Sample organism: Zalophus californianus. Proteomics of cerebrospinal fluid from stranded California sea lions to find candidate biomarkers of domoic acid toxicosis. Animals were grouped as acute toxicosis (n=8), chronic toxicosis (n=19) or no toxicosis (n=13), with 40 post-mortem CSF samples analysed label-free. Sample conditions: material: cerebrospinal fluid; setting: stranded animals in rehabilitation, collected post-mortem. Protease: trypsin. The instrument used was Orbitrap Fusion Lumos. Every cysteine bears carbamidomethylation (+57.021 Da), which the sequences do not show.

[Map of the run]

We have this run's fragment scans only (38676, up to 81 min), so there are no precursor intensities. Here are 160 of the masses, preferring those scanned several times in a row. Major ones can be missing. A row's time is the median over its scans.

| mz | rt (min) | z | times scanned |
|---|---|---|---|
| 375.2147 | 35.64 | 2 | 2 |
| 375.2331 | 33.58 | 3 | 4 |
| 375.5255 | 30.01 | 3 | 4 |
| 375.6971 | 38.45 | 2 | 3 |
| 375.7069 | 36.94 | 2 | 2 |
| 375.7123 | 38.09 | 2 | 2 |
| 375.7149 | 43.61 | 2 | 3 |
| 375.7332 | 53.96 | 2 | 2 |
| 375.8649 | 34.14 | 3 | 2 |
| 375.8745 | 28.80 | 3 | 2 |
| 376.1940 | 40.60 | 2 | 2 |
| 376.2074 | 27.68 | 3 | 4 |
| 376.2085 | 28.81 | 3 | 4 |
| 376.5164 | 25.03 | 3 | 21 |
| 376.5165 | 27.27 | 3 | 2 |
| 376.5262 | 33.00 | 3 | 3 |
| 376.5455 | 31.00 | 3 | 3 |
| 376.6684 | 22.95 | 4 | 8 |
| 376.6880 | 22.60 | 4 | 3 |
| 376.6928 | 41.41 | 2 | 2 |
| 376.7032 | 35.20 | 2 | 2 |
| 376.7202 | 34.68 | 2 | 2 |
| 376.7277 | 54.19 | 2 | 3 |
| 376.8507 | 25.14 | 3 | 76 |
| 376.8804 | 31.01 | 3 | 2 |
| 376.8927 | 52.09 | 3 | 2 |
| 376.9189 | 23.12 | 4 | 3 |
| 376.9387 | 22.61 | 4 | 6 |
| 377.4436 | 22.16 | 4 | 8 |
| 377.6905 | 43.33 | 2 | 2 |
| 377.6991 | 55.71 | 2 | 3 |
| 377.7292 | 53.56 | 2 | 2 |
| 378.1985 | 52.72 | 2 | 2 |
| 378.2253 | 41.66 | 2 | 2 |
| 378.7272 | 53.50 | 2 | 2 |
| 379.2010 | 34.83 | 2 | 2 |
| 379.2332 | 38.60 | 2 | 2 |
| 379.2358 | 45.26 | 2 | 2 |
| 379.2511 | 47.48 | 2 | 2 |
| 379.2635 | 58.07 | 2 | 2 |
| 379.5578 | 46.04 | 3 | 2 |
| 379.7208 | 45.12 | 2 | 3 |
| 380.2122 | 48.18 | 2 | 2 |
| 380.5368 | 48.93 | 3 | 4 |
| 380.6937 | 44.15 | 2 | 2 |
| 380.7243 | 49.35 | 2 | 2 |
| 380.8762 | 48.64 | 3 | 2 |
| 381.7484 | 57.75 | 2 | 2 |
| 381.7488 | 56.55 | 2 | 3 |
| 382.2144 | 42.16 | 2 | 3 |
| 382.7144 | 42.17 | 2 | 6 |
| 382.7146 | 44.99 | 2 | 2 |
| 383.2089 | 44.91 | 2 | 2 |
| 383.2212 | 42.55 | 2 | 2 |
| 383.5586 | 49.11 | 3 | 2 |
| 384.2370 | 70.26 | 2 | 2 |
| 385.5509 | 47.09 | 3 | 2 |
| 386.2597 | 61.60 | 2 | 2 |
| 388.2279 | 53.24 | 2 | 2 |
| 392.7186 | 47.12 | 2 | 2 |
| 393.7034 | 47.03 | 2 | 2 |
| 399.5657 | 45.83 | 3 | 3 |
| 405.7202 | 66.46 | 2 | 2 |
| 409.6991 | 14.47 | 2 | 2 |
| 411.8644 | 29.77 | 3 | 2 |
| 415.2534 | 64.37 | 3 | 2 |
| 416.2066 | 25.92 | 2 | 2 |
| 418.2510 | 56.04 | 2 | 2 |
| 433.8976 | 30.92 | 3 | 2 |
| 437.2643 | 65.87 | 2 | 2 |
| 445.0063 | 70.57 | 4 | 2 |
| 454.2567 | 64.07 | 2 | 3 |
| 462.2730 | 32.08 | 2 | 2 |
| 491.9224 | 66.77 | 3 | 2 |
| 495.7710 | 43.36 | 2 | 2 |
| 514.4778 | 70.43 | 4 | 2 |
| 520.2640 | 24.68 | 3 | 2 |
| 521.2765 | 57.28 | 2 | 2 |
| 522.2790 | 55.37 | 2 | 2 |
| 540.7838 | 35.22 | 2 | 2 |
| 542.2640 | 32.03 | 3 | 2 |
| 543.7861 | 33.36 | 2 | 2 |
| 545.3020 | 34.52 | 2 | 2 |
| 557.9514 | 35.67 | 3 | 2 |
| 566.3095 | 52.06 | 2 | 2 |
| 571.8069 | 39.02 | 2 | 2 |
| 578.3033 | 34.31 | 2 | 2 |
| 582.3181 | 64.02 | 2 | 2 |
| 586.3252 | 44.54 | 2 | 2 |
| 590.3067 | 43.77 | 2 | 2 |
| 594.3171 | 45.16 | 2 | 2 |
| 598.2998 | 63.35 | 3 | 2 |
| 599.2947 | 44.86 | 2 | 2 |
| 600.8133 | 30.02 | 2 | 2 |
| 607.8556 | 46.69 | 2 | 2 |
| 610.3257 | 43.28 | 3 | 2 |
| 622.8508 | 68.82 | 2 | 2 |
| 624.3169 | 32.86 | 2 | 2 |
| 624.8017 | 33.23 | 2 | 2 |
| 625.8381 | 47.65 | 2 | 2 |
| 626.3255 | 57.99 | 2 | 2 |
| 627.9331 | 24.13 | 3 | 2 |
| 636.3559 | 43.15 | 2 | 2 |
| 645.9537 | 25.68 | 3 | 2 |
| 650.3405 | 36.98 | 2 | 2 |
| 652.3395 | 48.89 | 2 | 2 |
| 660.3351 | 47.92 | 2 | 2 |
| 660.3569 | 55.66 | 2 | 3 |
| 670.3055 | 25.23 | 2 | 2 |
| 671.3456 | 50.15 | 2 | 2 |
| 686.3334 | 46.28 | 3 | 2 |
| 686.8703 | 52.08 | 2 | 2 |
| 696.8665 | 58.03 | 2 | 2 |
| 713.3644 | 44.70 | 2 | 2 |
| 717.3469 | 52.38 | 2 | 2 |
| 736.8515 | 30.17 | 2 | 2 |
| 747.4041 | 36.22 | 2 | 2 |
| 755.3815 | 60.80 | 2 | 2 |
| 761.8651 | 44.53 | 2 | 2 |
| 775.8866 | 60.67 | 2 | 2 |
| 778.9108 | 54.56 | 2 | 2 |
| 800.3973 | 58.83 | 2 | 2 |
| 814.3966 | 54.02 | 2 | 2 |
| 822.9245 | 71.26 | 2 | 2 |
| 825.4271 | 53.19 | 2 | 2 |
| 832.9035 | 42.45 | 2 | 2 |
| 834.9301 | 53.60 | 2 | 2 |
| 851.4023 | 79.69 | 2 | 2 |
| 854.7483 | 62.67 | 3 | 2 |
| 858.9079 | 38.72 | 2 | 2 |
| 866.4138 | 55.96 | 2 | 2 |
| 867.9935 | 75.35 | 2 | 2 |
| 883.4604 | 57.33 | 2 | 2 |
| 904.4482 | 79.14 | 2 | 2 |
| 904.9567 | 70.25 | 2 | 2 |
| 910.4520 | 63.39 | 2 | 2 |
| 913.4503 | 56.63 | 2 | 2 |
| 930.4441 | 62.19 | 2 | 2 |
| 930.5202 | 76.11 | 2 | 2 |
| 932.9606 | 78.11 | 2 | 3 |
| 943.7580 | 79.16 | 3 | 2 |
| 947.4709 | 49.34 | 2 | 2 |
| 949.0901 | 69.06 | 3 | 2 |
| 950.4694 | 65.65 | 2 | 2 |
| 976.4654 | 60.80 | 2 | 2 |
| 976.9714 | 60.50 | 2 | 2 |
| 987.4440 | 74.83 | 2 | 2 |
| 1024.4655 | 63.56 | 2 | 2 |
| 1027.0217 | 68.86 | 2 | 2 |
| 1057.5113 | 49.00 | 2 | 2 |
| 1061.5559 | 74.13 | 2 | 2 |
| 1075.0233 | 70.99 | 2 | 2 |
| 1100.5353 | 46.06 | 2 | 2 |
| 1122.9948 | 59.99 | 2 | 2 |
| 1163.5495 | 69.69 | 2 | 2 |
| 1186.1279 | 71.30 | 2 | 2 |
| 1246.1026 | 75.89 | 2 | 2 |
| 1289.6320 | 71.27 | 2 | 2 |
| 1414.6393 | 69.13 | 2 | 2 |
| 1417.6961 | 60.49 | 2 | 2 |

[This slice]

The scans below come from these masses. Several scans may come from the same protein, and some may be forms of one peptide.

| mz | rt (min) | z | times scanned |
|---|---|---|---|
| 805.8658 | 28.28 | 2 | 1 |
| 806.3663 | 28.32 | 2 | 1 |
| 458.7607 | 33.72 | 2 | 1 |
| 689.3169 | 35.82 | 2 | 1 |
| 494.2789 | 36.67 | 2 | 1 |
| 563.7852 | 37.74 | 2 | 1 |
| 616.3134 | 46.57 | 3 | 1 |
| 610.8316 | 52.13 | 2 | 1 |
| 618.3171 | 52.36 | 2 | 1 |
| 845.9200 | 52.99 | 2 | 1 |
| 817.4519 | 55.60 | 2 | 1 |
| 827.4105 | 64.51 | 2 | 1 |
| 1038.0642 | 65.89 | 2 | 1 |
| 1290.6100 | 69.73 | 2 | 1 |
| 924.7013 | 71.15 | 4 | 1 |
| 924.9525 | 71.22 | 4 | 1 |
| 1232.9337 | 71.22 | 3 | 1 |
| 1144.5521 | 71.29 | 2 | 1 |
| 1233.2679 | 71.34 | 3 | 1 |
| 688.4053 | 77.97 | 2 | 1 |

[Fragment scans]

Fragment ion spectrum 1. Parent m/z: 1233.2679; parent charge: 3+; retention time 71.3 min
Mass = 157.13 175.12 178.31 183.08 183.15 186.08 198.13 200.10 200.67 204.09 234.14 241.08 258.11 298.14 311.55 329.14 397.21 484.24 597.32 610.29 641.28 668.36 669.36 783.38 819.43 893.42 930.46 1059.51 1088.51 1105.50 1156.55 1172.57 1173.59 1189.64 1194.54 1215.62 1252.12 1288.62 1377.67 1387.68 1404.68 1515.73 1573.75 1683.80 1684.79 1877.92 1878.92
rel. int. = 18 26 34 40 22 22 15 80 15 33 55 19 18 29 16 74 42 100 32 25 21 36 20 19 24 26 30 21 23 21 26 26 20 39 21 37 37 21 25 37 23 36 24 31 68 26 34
Putative peptide: AQELDALDNSHPIEVSVGHPAEVDEIFDAISYSK isolated at M+2
Confidence: high
Ion assignments:
183.08,b2-NH3
200.10,b2
234.14,y2
258.11,internal QE
298.14,internal PAE
329.14,b3
397.21,y3
484.24,y4
597.32,y5
610.29,b6-H2O
641.28,internal PAEVDE
668.36,y6
783.38,y7
930.46,y8
1172.57,y10
1194.54,b11
1404.68,b13
1515.73,y13
1683.80,y15
1684.79,y15 iso1
1877.92,y17
1878.92,y17 iso1

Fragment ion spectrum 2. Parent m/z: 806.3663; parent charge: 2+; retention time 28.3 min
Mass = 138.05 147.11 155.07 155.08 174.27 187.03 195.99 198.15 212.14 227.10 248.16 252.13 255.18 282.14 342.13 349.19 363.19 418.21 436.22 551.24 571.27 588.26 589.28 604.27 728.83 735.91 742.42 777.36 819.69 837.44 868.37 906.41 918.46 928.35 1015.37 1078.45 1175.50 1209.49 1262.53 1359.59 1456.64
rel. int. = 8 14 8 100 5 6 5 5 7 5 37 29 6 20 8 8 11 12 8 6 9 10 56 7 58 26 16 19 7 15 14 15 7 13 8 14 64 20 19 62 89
Putative peptide: GPPPSPGDESTPEDTK isolated at M+1
Confidence: very high
Ion assignments:
147.11,y1
155.08,b2
227.10,internal PE
248.16,y2
252.13,b3
282.14,internal PPS
342.13,internal PED
349.19,b4
363.19,y3
418.21,b5-H2O
436.22,b5
571.27,y5-H2O
588.26,y11++
589.28,y5
728.83,y14++
777.36,y7
906.41,y8
1078.45,y10
1175.50,y11
1262.53,y12
1359.59,y13
1456.64,y14

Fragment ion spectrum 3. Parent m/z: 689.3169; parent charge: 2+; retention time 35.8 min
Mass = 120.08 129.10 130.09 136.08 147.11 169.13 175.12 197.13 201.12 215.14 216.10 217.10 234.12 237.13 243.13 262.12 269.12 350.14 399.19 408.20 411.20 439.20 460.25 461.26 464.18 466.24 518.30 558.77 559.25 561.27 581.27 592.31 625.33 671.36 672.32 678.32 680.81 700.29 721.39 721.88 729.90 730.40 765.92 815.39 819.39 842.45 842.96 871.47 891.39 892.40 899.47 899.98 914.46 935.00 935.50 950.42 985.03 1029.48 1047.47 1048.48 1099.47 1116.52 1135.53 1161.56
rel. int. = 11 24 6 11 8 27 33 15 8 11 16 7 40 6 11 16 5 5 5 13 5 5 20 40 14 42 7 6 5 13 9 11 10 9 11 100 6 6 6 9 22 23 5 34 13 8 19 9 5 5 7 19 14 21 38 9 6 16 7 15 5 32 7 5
Putative peptide: NFSDVHPDYGAR
Confidence: very high
Ion assignments:
120.08,F immonium
136.08,Y immonium
175.12,y1
234.12,a2
237.13,internal VH
262.12,b2
350.14,internal FSD
399.19,y7-H2O++
408.20,y7++
439.20,internal SDVH
464.18,b4
466.24,y4
558.77,y10++
581.27,y5
678.32,y6
680.81,precursor-NH3++
815.39,y7
914.46,y8
1029.48,y9
1099.47,y10-NH3
1116.52,y10

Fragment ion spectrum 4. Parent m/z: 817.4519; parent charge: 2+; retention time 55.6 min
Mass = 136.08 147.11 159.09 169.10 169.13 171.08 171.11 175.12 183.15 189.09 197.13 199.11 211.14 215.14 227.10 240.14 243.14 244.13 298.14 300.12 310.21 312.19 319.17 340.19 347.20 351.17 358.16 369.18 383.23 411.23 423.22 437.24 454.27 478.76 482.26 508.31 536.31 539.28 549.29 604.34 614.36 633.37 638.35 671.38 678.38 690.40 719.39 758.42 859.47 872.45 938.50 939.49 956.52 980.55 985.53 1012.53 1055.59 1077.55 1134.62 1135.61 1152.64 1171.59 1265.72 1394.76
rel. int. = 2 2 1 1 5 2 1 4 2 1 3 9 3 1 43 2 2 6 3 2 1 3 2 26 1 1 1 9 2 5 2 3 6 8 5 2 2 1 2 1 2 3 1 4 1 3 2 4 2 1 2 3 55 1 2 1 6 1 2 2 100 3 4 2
Putative peptide: AAPELPVPTSGPVVGSR
Confidence: very high
Ion assignments:
169.10,internal AP
169.13,internal PV-CO
171.08,internal TS-H2O
171.11,internal PT-CO
175.12,y1
183.15,internal LP-CO
189.09,internal TS
197.13,internal PV
199.11,internal PT
211.14,internal LP
215.14,internal EL-CO
227.10,internal PE
240.14,b3
243.14,internal EL
244.13,internal VGS
298.14,internal APE
310.21,internal LPV
319.17,y3
340.19,internal PEL
351.17,b4-H2O
369.18,b4
411.23,internal APEL
437.24,internal PELP
454.27,a5
478.76,y10++
482.26,b5
536.31,internal PELPV
539.28,internal PVPTSG
614.36,y6
633.37,y13++
671.38,y7
678.38,b7
758.42,y8
859.47,y9
938.50,y10-H2O
939.49,y10-NH3
956.52,y10
1055.59,y11
1134.62,y12-H2O
1135.61,y12-NH3
1152.64,y12
1265.72,y13
1394.76,y14

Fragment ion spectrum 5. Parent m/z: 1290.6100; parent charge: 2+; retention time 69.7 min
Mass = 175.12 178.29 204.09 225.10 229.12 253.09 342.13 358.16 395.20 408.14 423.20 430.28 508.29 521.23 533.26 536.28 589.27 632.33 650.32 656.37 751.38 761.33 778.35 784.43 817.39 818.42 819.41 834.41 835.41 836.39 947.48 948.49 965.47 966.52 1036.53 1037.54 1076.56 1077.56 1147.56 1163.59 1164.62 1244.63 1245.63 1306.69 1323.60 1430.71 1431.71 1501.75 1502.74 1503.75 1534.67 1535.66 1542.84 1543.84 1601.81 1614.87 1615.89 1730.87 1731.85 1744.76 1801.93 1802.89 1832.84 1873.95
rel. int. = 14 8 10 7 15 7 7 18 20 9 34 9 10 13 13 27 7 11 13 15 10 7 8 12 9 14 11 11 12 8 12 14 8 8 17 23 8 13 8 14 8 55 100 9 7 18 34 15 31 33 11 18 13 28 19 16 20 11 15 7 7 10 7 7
Putative peptide: AAGSSGFEAAEVAWPYAEQPEALAR isolated at M+2
Confidence: high
Ion assignments:
175.12,y1
430.28,y4
656.37,y6
751.38,y13++
778.35,b9
784.43,y7
966.52,y9-H2O
1147.56,y10
1244.63,y11
1245.63,y11 iso1
1430.71,y12
1431.71,y12 iso1
1501.75,y13
1502.74,y13 iso1
1503.75,y13 iso2

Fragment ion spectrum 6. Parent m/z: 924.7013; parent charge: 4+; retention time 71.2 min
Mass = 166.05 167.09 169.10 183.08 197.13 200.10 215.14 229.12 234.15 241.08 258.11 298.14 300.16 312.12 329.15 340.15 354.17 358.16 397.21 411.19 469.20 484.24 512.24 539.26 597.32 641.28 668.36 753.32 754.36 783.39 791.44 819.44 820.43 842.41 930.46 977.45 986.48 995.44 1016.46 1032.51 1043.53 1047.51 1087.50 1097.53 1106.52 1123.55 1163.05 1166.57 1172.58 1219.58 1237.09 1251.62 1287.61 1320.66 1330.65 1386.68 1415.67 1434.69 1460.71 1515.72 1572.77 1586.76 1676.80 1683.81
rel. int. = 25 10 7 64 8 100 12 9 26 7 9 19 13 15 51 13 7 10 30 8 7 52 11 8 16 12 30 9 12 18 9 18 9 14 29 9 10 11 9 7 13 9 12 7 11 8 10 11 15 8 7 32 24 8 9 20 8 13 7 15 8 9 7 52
Putative peptide: AQELDALDNSHPIEVSVGHPAEVDEIFDAISYSK
Confidence: very high
Ion assignments:
169.10,internal PA
183.08,b2-NH3
200.10,b2
229.12,internal LD
234.15,y2
258.11,internal QE
298.14,internal PAE
300.16,internal LDA
312.12,b3-NH3
329.15,b3
340.15,internal ELD-H2O
358.16,internal ELD
397.21,y3
484.24,y4
512.24,internal PAEVD
597.32,y5
641.28,internal PAEVDE
668.36,y6
783.39,y7
842.41,y15++
930.46,y8
1032.51,y19++
1043.53,y9
1172.58,y10
1251.62,y23++
1287.61,y11
1386.68,y12
1515.72,y13
1586.76,y14
1683.81,y15

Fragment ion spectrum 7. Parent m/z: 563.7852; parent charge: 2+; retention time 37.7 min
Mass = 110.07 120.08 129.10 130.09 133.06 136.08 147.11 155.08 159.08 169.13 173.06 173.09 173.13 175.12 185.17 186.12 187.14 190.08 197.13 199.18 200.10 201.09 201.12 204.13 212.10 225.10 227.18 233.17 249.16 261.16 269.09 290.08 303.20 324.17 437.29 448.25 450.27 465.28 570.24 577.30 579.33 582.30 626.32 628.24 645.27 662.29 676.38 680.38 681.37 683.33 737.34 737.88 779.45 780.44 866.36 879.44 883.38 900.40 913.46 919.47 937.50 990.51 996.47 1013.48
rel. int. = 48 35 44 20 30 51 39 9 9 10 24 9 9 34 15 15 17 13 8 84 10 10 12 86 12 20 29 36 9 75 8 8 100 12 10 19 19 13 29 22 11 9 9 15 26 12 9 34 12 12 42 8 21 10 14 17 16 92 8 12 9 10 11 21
Putative peptide: ILYCEVSSR
Confidence: very high
Ion assignments:
136.08,Y immonium
175.12,y1
199.18,a2
227.18,b2
448.25,y4
577.30,y5
737.34,y6
883.38,y7-NH3
900.40,y7
996.47,y8-NH3
1013.48,y8

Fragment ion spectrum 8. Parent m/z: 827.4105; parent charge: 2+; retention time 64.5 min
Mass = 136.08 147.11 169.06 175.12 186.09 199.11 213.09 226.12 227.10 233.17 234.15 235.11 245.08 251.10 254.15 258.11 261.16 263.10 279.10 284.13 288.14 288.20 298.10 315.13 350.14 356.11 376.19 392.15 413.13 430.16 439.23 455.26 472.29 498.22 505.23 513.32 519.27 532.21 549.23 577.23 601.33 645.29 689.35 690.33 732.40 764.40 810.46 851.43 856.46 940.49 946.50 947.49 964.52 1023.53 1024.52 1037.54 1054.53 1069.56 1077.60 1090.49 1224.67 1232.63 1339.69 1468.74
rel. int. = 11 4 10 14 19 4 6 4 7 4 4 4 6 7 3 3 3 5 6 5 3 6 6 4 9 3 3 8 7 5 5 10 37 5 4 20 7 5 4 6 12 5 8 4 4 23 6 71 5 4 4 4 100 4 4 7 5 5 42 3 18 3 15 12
Putative peptide: GQEDFILSYEPVTR
Confidence: very high
Ion assignments:
136.08,Y immonium
169.06,b2-NH3
175.12,y1
186.09,b2
199.11,internal EP-CO
227.10,internal EP
233.17,internal FI-CO
235.11,internal DF-CO
245.08,internal ED
251.10,internal SY
258.11,internal QE
261.16,internal FI
263.10,internal DF
298.10,b3-NH3
315.13,b3
376.19,internal DFI
392.15,internal EDF
413.13,b4-NH3
430.16,b4
455.26,y4-NH3
472.29,y4
505.23,internal EDFI
549.23,a5
577.23,b5
601.33,y5
764.40,y6
851.43,y7
946.50,y8-H2O
947.49,y8-NH3
964.52,y8
1077.60,y9
1224.67,y10
1339.69,y11
1468.74,y12
Likely also present: DYAAYNVLDDPQLR/2 at m/z 826.90, with b2 279.10, y2 288.20, b3 350.14, y4 513.32, y7 856.46, y9 1069.56, y10 1232.63

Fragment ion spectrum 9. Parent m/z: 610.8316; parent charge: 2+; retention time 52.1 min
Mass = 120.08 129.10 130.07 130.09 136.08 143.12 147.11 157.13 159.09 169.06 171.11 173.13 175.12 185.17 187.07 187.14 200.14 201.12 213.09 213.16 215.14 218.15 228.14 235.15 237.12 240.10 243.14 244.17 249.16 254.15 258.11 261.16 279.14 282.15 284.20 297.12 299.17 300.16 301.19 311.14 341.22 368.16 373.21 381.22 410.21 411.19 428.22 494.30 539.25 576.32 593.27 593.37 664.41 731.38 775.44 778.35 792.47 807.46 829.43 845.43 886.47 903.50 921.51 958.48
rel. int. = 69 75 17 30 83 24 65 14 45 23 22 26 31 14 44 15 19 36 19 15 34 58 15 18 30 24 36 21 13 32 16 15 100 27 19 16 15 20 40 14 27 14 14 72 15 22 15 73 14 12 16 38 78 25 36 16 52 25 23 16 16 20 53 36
Putative peptide: EGLEQAVLYAK
Confidence: very high
Ion assignments:
129.10,y1-H2O
130.09,y1-NH3
136.08,Y immonium
143.12,internal GL-CO
147.11,y1
169.06,b2-H2O
171.11,internal GL
185.17,internal VL-CO
187.07,b2
200.14,y2-H2O
201.12,y2-NH3
213.16,internal VL
215.14,internal LE-CO
218.15,y2
240.10,internal EQ-H2O
243.14,internal LE
258.11,internal EQ
282.15,b3-H2O
284.20,internal AVL
299.17,internal QAV
300.16,b3
381.22,y3
411.19,b4-H2O
428.22,internal GLEQ
494.30,y4
539.25,b5-H2O
593.37,y5
664.41,y6
775.44,y7-NH3
792.47,y7
903.50,y8-H2O
921.51,y8

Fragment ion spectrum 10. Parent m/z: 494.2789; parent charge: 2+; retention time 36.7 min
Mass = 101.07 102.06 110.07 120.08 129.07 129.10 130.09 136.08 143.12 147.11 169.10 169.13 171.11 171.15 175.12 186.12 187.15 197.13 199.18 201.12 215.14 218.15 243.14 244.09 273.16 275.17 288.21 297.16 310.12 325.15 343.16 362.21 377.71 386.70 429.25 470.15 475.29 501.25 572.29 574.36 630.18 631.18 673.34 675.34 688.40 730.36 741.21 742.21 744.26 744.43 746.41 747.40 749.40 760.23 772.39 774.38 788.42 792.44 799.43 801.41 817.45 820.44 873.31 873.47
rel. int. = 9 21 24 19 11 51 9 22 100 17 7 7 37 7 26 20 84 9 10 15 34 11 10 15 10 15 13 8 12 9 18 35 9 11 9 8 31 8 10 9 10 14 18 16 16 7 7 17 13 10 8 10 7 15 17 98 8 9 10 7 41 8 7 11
Putative peptide: AVENVLSGKA
Confidence: very high
Ion assignments:
102.06,E immonium
143.12,a2
171.11,b2
201.12,y2-NH3
218.15,y2
273.16,internal SGK
275.17,y3
325.15,internal VEN-H2O
343.16,internal VEN
362.21,y4
475.29,y5
574.36,y6
688.40,y7
799.43,y8-H2O
817.45,y8

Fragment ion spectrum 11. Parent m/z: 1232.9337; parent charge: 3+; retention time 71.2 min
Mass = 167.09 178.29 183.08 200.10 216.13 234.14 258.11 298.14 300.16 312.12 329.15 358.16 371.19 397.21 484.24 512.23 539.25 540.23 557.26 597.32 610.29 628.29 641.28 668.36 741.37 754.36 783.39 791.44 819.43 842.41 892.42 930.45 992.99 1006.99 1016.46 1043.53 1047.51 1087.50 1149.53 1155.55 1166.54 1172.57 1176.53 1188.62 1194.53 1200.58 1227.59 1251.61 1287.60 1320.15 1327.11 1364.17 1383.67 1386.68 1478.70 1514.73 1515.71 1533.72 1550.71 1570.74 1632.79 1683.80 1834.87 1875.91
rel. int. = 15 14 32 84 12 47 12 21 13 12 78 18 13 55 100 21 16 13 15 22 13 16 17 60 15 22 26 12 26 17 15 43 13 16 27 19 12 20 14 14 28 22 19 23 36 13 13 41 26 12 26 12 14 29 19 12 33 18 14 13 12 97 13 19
Putative peptide: AQELDALDNSHPIEVSVGHPAEVDEIFDAISYSK isolated at M+1
Confidence: very high
Ion assignments:
183.08,b2-NH3
200.10,b2
216.13,y2-H2O
234.14,y2
258.11,internal QE
298.14,internal PAE
300.16,internal LDA
312.12,b3-NH3
329.15,b3
358.16,internal ELD
371.19,internal QEL
397.21,y3
484.24,y4
512.23,internal PAEVD
539.25,b5-H2O
540.23,b5-NH3
557.26,b5
597.32,y5
610.29,b6-H2O
628.29,b6
641.28,internal PAEVDE
668.36,y6
741.37,b7
783.39,y7
842.41,y15++
930.45,y8
1006.99,b19++
1043.53,y9
1155.55,b22++
1166.54,a11
1172.57,y10
1176.53,b11-H2O
1194.53,b11
1251.61,y23++
1287.60,y11
1320.15,y24++
1327.11,b25++
1383.67,b26++
1386.68,y12
1514.73,b28++
1515.71,y13
1533.72,b14
1632.79,b15
1683.80,y15
1875.91,b18

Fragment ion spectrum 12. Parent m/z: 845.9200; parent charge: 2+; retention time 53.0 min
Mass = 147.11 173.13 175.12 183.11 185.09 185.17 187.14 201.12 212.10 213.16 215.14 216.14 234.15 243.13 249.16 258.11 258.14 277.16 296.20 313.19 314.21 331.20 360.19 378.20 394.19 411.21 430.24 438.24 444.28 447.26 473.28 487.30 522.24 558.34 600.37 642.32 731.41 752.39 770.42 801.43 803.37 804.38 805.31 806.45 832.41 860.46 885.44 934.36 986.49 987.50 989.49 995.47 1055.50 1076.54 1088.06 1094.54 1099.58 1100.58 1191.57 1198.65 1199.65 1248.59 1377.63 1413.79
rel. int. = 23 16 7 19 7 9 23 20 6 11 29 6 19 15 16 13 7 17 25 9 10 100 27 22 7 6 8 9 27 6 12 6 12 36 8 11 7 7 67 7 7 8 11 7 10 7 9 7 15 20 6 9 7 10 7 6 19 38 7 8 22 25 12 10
Putative peptide: VTLEGDSEEMGVIPSK
Confidence: very high
Ion assignments:
147.11,y1
173.13,a2
183.11,b2-H2O
201.12,b2
216.14,y2-H2O
234.15,y2
296.20,b3-H2O
313.19,y3-H2O
314.21,b3
331.20,y3
444.28,y4
600.37,y6
731.41,y7
860.46,y8
989.49,y9
1076.54,y10
1191.57,y11
1248.59,y12
1377.63,y13
Likely also present: LYTLVLTDPDAPSRK/2 at m/z 844.97, with b2 277.16, b3 378.20, y5 558.34, y7 770.42, y8 885.44, y9 986.49, y10 1099.58

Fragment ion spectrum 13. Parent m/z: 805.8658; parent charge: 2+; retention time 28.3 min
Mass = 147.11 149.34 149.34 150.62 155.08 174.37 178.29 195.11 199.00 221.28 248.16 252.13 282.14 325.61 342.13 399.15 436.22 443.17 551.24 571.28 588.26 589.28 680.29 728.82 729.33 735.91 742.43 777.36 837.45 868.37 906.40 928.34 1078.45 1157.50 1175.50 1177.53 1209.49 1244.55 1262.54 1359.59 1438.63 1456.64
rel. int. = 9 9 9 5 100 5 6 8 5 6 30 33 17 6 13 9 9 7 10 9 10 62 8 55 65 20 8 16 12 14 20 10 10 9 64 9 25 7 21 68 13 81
Putative peptide: GPPPSPGDESTPEDTK
Confidence: very high
Ion assignments:
147.11,y1
155.08,b2
195.11,internal PP
248.16,y2
252.13,b3
282.14,internal PPS
342.13,internal PED
399.15,internal PGDE
436.22,b5
551.24,internal PPSPGD
571.28,y5-H2O
588.26,y11++
589.28,y5
680.29,y13++
728.82,y14++
729.33,y14++ iso1
777.36,y7
906.40,y8
1078.45,y10
1157.50,y11-H2O
1175.50,y11
1262.54,y12
1359.59,y13
1438.63,y14-H2O
1456.64,y14

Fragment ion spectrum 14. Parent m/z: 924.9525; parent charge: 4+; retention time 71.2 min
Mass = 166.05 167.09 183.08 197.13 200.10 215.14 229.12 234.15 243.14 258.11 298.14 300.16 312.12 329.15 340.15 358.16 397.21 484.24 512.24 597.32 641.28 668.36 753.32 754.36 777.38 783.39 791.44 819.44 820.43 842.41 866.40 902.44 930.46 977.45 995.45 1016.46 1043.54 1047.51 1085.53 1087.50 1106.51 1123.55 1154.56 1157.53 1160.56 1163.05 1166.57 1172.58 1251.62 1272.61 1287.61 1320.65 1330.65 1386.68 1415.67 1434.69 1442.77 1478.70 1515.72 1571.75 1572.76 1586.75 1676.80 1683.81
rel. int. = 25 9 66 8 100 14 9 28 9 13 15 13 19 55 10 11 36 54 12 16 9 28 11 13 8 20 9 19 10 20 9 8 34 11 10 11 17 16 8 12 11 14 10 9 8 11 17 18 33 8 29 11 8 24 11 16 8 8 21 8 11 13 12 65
Putative peptide: AQELDALDNSHPIEVSVGHPAEVDEIFDAISYSK isolated at M+1
Confidence: high
Competing matches: AQELDALDN[+0.9840]SHPIEVSVGHPAEVDEIFDAISYSK - very low
The 1 Da shift has two readings: isotope or deamidation.
Ion assignments (first sequence):
183.08,b2-NH3
200.10,b2
215.14,internal EL-CO
229.12,internal LD
234.15,y2
243.14,internal EL
258.11,internal QE
298.14,internal PAE
300.16,internal LDA
312.12,b3-NH3
329.15,b3
340.15,internal ELD-H2O
358.16,internal ELD
397.21,y3
484.24,y4
512.24,internal PAEVD
597.32,y5
641.28,internal PAEVDE
668.36,y6
783.39,y7
842.41,y15++
902.44,y16-NH3++
930.46,y8
1043.54,y9
1085.53,y30+++
1154.56,y10-H2O
1172.58,y10
1251.62,y23++
1287.61,y11
1386.68,y12
1515.72,y13
1586.75,y14
1683.81,y15

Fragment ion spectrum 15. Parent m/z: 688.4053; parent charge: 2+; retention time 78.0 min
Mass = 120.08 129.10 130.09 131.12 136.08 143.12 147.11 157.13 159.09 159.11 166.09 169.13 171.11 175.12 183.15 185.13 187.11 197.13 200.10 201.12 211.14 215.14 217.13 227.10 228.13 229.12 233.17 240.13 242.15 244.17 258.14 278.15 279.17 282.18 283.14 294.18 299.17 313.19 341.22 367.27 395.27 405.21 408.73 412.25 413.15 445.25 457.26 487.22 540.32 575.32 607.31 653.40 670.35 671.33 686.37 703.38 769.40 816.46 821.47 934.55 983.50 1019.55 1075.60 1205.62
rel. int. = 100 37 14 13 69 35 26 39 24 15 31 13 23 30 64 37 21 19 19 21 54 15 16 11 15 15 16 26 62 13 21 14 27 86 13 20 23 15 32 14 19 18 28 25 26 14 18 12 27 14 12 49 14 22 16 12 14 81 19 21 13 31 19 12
Putative peptide: LQVAQLYPIAIF
Confidence: very high
Ion assignments:
120.08,F immonium
136.08,Y immonium
166.09,y1
242.15,b2
279.17,y2
282.18,internal PIA
299.17,internal QVA
313.19,internal AQL
341.22,b3
395.27,internal PIAI
405.21,internal QLY
412.25,b4
445.25,internal YPIA
540.32,b5
653.40,b6
816.46,b7

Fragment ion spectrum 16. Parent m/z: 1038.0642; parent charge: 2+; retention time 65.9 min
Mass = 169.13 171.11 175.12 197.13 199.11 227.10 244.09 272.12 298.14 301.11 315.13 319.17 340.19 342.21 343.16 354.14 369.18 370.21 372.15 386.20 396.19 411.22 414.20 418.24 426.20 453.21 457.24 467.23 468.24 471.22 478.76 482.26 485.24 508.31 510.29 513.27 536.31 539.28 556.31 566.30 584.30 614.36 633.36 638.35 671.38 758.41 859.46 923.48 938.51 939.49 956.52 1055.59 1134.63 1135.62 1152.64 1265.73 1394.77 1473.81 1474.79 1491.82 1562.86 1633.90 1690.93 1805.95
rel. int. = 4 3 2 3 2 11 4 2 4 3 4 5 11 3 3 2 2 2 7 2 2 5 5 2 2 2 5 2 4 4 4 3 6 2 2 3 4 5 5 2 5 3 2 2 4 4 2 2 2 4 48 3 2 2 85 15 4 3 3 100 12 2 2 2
Compared with scan 4, the neutral mass is about 441.22 Da heavier. Recurring here: scan 4's y8, y9, y10, y11, y12, y13, y13++ and y14. Moved by the same mass: that scan's b5 to 923.48 (b10 here).
Putative peptide: GIVN[+0.9840]GAAPELPVPTSGPVVGSR
Confidence: very high
Ion assignments:
169.13,internal PV-CO
171.11,b2
175.12,y1
197.13,internal PV
199.11,internal PT
227.10,internal PE
244.09,internal N[+0.9840]GA
272.12,internal VN[+0.9840]G
298.14,internal APE
315.13,internal N[+0.9840]GAA
319.17,y3
340.19,internal PEL
343.16,internal VN[+0.9840]GA
369.18,internal AAPE
411.22,internal APEL
418.24,y4
482.26,internal PVPTS
513.27,b6
536.31,internal PELPV
539.28,internal PVPTSG
556.31,a7
566.30,b7-H2O
584.30,b7
614.36,y6
633.36,y13++
671.38,y7
758.41,y8
859.46,y9
923.48,b10
938.51,y10-H2O
939.49,y10-NH3
956.52,y10
1055.59,y11
1134.63,y12-H2O
1135.62,y12-NH3
1152.64,y12
1265.73,y13
1394.77,y14
1473.81,y15-H2O
1474.79,y15-NH3
1491.82,y15
1562.86,y16
1633.90,y17
1690.93,y18
1805.95,y19

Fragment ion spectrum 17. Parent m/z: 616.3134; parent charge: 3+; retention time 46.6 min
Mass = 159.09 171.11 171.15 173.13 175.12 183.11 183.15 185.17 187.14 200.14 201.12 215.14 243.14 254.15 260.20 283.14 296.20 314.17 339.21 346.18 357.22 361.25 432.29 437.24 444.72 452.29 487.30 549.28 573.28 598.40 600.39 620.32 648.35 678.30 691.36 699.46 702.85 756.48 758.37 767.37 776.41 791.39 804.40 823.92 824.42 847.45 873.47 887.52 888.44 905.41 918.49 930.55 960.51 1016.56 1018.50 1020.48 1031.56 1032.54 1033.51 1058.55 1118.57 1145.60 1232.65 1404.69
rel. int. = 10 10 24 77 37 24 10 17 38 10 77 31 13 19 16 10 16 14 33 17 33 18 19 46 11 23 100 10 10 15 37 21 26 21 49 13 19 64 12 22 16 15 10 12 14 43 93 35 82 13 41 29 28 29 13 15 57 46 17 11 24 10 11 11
Against scan 12, this peptide measures about 156.09 Da heavier. The peaks in common include scan 12's b2. Shifted by that mass: that scan's y3 to 487.30 (y4 here), y4 to 600.39 (y5 here), y6 to 756.48 (y7 here), y7 to 887.52 (y8 here), y8 to 1016.56 (y9 here).
Putative peptide: VTLEGDSEEMGVIPSKR
Confidence: very high
Ion assignments:
173.13,a2
175.12,y1
183.11,b2-H2O
201.12,b2
296.20,b3-H2O
487.30,y4
600.39,y5
699.46,y6
702.85,y13++
756.48,y7
758.37,y14-H2O++
767.37,y14++
823.92,y15++
824.42,y15++ iso1
887.52,y8
1016.56,y9
1145.60,y10
1232.65,y11
1404.69,y13
Likely also present: HVSPAGAAVGIPLSEDEAK/3 at m/z 616.66, with b6 549.28, b7 620.32, y6 678.30, b8 691.36, b10 847.45, y8 888.44, y10 1058.55

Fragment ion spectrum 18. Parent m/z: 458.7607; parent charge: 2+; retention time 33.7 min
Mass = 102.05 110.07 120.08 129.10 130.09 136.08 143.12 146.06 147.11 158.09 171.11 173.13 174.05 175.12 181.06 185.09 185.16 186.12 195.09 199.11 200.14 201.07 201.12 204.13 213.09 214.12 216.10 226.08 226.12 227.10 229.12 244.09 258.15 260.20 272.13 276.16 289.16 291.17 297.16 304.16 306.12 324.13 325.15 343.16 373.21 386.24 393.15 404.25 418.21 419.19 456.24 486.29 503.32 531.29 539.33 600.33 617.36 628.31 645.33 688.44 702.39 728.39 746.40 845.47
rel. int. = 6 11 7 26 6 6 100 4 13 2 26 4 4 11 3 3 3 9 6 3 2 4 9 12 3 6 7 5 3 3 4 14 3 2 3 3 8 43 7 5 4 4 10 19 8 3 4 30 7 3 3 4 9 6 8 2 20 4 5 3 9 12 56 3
Against scan 10, this peptide measures about 71.04 Da lighter. Shared peaks include that scan's b2. Shifted by that mass: that scan's y2 to 147.11 (y1 here), y3 to 204.13 (y2 here), y4 to 291.17 (y3 here), y5 to 404.25 (y4 here), y6 to 503.32 (y5 here).
Putative peptide: AVENVLSGK
Confidence: very high
Ion assignments:
102.05,E immonium
129.10,y1-H2O
130.09,y1-NH3
143.12,a2
147.11,y1
171.11,b2
173.13,internal LS-CO
186.12,y2-H2O
201.12,internal LS
204.13,y2
214.12,internal NV
216.10,internal EN-CO
226.08,internal EN-H2O
229.12,internal VE
244.09,internal EN
258.15,internal LSG
291.17,y3
325.15,internal VEN-H2O
343.16,internal VEN
386.24,y4-H2O
404.25,y4
456.24,internal ENVL
486.29,y5-NH3
503.32,y5
600.33,y6-NH3
617.36,y6
728.39,y7-H2O
746.40,y7
845.47,y8

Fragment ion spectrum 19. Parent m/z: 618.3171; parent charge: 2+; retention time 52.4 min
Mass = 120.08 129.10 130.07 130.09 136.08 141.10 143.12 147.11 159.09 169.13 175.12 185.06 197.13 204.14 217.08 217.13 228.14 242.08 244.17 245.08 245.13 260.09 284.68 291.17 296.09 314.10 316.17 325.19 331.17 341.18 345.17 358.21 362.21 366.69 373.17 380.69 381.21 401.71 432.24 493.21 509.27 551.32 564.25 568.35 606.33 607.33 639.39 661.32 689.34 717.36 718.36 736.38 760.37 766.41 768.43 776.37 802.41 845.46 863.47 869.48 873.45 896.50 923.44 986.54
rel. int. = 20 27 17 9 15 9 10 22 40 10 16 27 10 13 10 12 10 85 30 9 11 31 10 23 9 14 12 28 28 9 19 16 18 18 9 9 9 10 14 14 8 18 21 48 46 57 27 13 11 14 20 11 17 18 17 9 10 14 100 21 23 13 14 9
Putative peptide: DSGLPSQGLSFK
Confidence: very high
Ion assignments:
120.08,F immonium
129.10,y1-H2O
130.09,y1-NH3
147.11,y1
185.06,b2-H2O
242.08,b3-H2O
260.09,b3
373.17,b4
381.21,y3
432.24,y8++
551.32,y5
766.41,y7
845.46,y8-H2O
863.47,y8

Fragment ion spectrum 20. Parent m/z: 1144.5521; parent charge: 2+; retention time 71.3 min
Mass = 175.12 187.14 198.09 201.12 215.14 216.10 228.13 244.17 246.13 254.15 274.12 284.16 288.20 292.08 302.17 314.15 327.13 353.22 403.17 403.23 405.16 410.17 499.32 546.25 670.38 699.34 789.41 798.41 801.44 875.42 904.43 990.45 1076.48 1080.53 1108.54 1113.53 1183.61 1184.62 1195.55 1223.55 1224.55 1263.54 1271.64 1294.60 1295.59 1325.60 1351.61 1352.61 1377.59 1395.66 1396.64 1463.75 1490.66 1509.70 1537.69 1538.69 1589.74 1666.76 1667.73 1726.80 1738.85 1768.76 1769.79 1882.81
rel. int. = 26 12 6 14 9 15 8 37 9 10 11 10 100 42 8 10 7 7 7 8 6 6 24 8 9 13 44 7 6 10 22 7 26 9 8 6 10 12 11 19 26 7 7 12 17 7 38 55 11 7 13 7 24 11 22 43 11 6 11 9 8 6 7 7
Putative peptide: YGDILHVINASDDEWWQAR
Confidence: high
Ion assignments:
175.12,y1
699.34,b6
798.41,b7
875.42,y6
990.45,y7
1183.61,b11
1263.54,y10
1377.59,y11
1395.66,b13-H2O
1396.64,b13-NH3
1490.66,y12
1589.74,y13
1726.80,y14
Likely also present: MCINTEWGAFGDDGSLEDIR/2 at m/z 1143.50, with y2 288.20, b2 292.08, y3 403.23, b3 405.16, y7 789.41, y8 904.43, y10 1076.48, y12 1294.60, y13 1351.61, y14 1537.69

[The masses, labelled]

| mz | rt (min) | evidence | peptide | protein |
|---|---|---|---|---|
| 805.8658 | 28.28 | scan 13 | GPPPSPGDESTPEDTK | Membrane cofactor protein-like isoform X1 (A0A6P9EXX2) |
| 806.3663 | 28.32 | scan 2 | GPPPSPGDESTPEDTK isolated at M+1 | Membrane cofactor protein-like isoform X1 (A0A6P9EXX2) |
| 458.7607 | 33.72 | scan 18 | AVENVLSGK | NDUFA2 |
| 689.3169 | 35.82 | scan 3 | NFSDVHPDYGAR | CAT |
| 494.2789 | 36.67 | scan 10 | AVENVLSGKA | NDUFA2 |
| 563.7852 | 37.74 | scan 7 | ILYCEVSSR | Membrane cofactor protein-like isoform X1 (A0A6P9EXX2) |
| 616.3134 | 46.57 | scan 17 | VTLEGDSEEMGVIPSKR | DLG2 |
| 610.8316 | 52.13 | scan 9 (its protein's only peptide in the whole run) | EGLEQAVLYAK | HYI (rests on one peptide) |
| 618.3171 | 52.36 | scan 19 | DSGLPSQGLSFK | DLG2 |
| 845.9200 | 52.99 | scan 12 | VTLEGDSEEMGVIPSK | DLG2 |
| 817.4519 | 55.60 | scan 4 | AAPELPVPTSGPVVGSR | ATP6V1B2 |
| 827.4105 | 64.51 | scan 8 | GQEDFILSYEPVTR | DLG2 |
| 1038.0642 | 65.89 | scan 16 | GIVN[+0.9840]GAAPELPVPTSGPVVGSR | ATP6V1B2 |
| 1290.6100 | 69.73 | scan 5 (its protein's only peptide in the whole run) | AAGSSGFEAAEVAWPYAEQPEALAR isolated at M+2 | HYI (rests on one peptide) |
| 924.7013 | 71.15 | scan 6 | AQELDALDNSHPIEVSVGHPAEVDEIFDAISYSK | NPEPPS |
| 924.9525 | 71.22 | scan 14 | AQELDALDNSHPIEVSVGHPAEVDEIFDAISYSK isolated at M+1 | NPEPPS |
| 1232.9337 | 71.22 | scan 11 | AQELDALDNSHPIEVSVGHPAEVDEIFDAISYSK isolated at M+1 | NPEPPS |
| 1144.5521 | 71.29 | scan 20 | YGDILHVINASDDEWWQAR | DLG2 |
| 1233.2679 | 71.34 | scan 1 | AQELDALDNSHPIEVSVGHPAEVDEIFDAISYSK isolated at M+2 | NPEPPS |
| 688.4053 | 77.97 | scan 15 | LQVAQLYPIAIF | DLG2 |

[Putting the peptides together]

- Scans 2, 7 and 13: 2 peptides of Membrane cofactor protein-like isoform X1 (LOC113933204, A0A6P9EXX2). These scans cover residues 317-325 and 556-571 of its 626 residues.
- Scans 4 and 16: 2 peptides of Vacuolar proton pump subunit B (ATP6V1B2, A0A6J2DJD3). These scans cover residues 8-29 of its 511 residues.
- Scans 5 and 9: 2 peptides of Hydroxypyruvate isomerase isoform X4 (HYI, A0A6J2DVD3). These scans cover residues 26-50 and 88-98 of its 318 residues.
- Scans 8, 12, 15, 17, 19 and 20: 6 peptides of Disks large homolog 2 isoform X3 (DLG2, A0A6J2BR93). These scans cover residues 694-724, 726-742, 785-798 and 908-919 of its 994 residues.
- Scans 10 and 18: 2 peptides of NADH dehydrogenase [ubiquinone] 1 alpha subcomplex subunit 2 (NDUFA2, A0A6J2E6J6). These scans cover residues 90-99 of its 99 residues.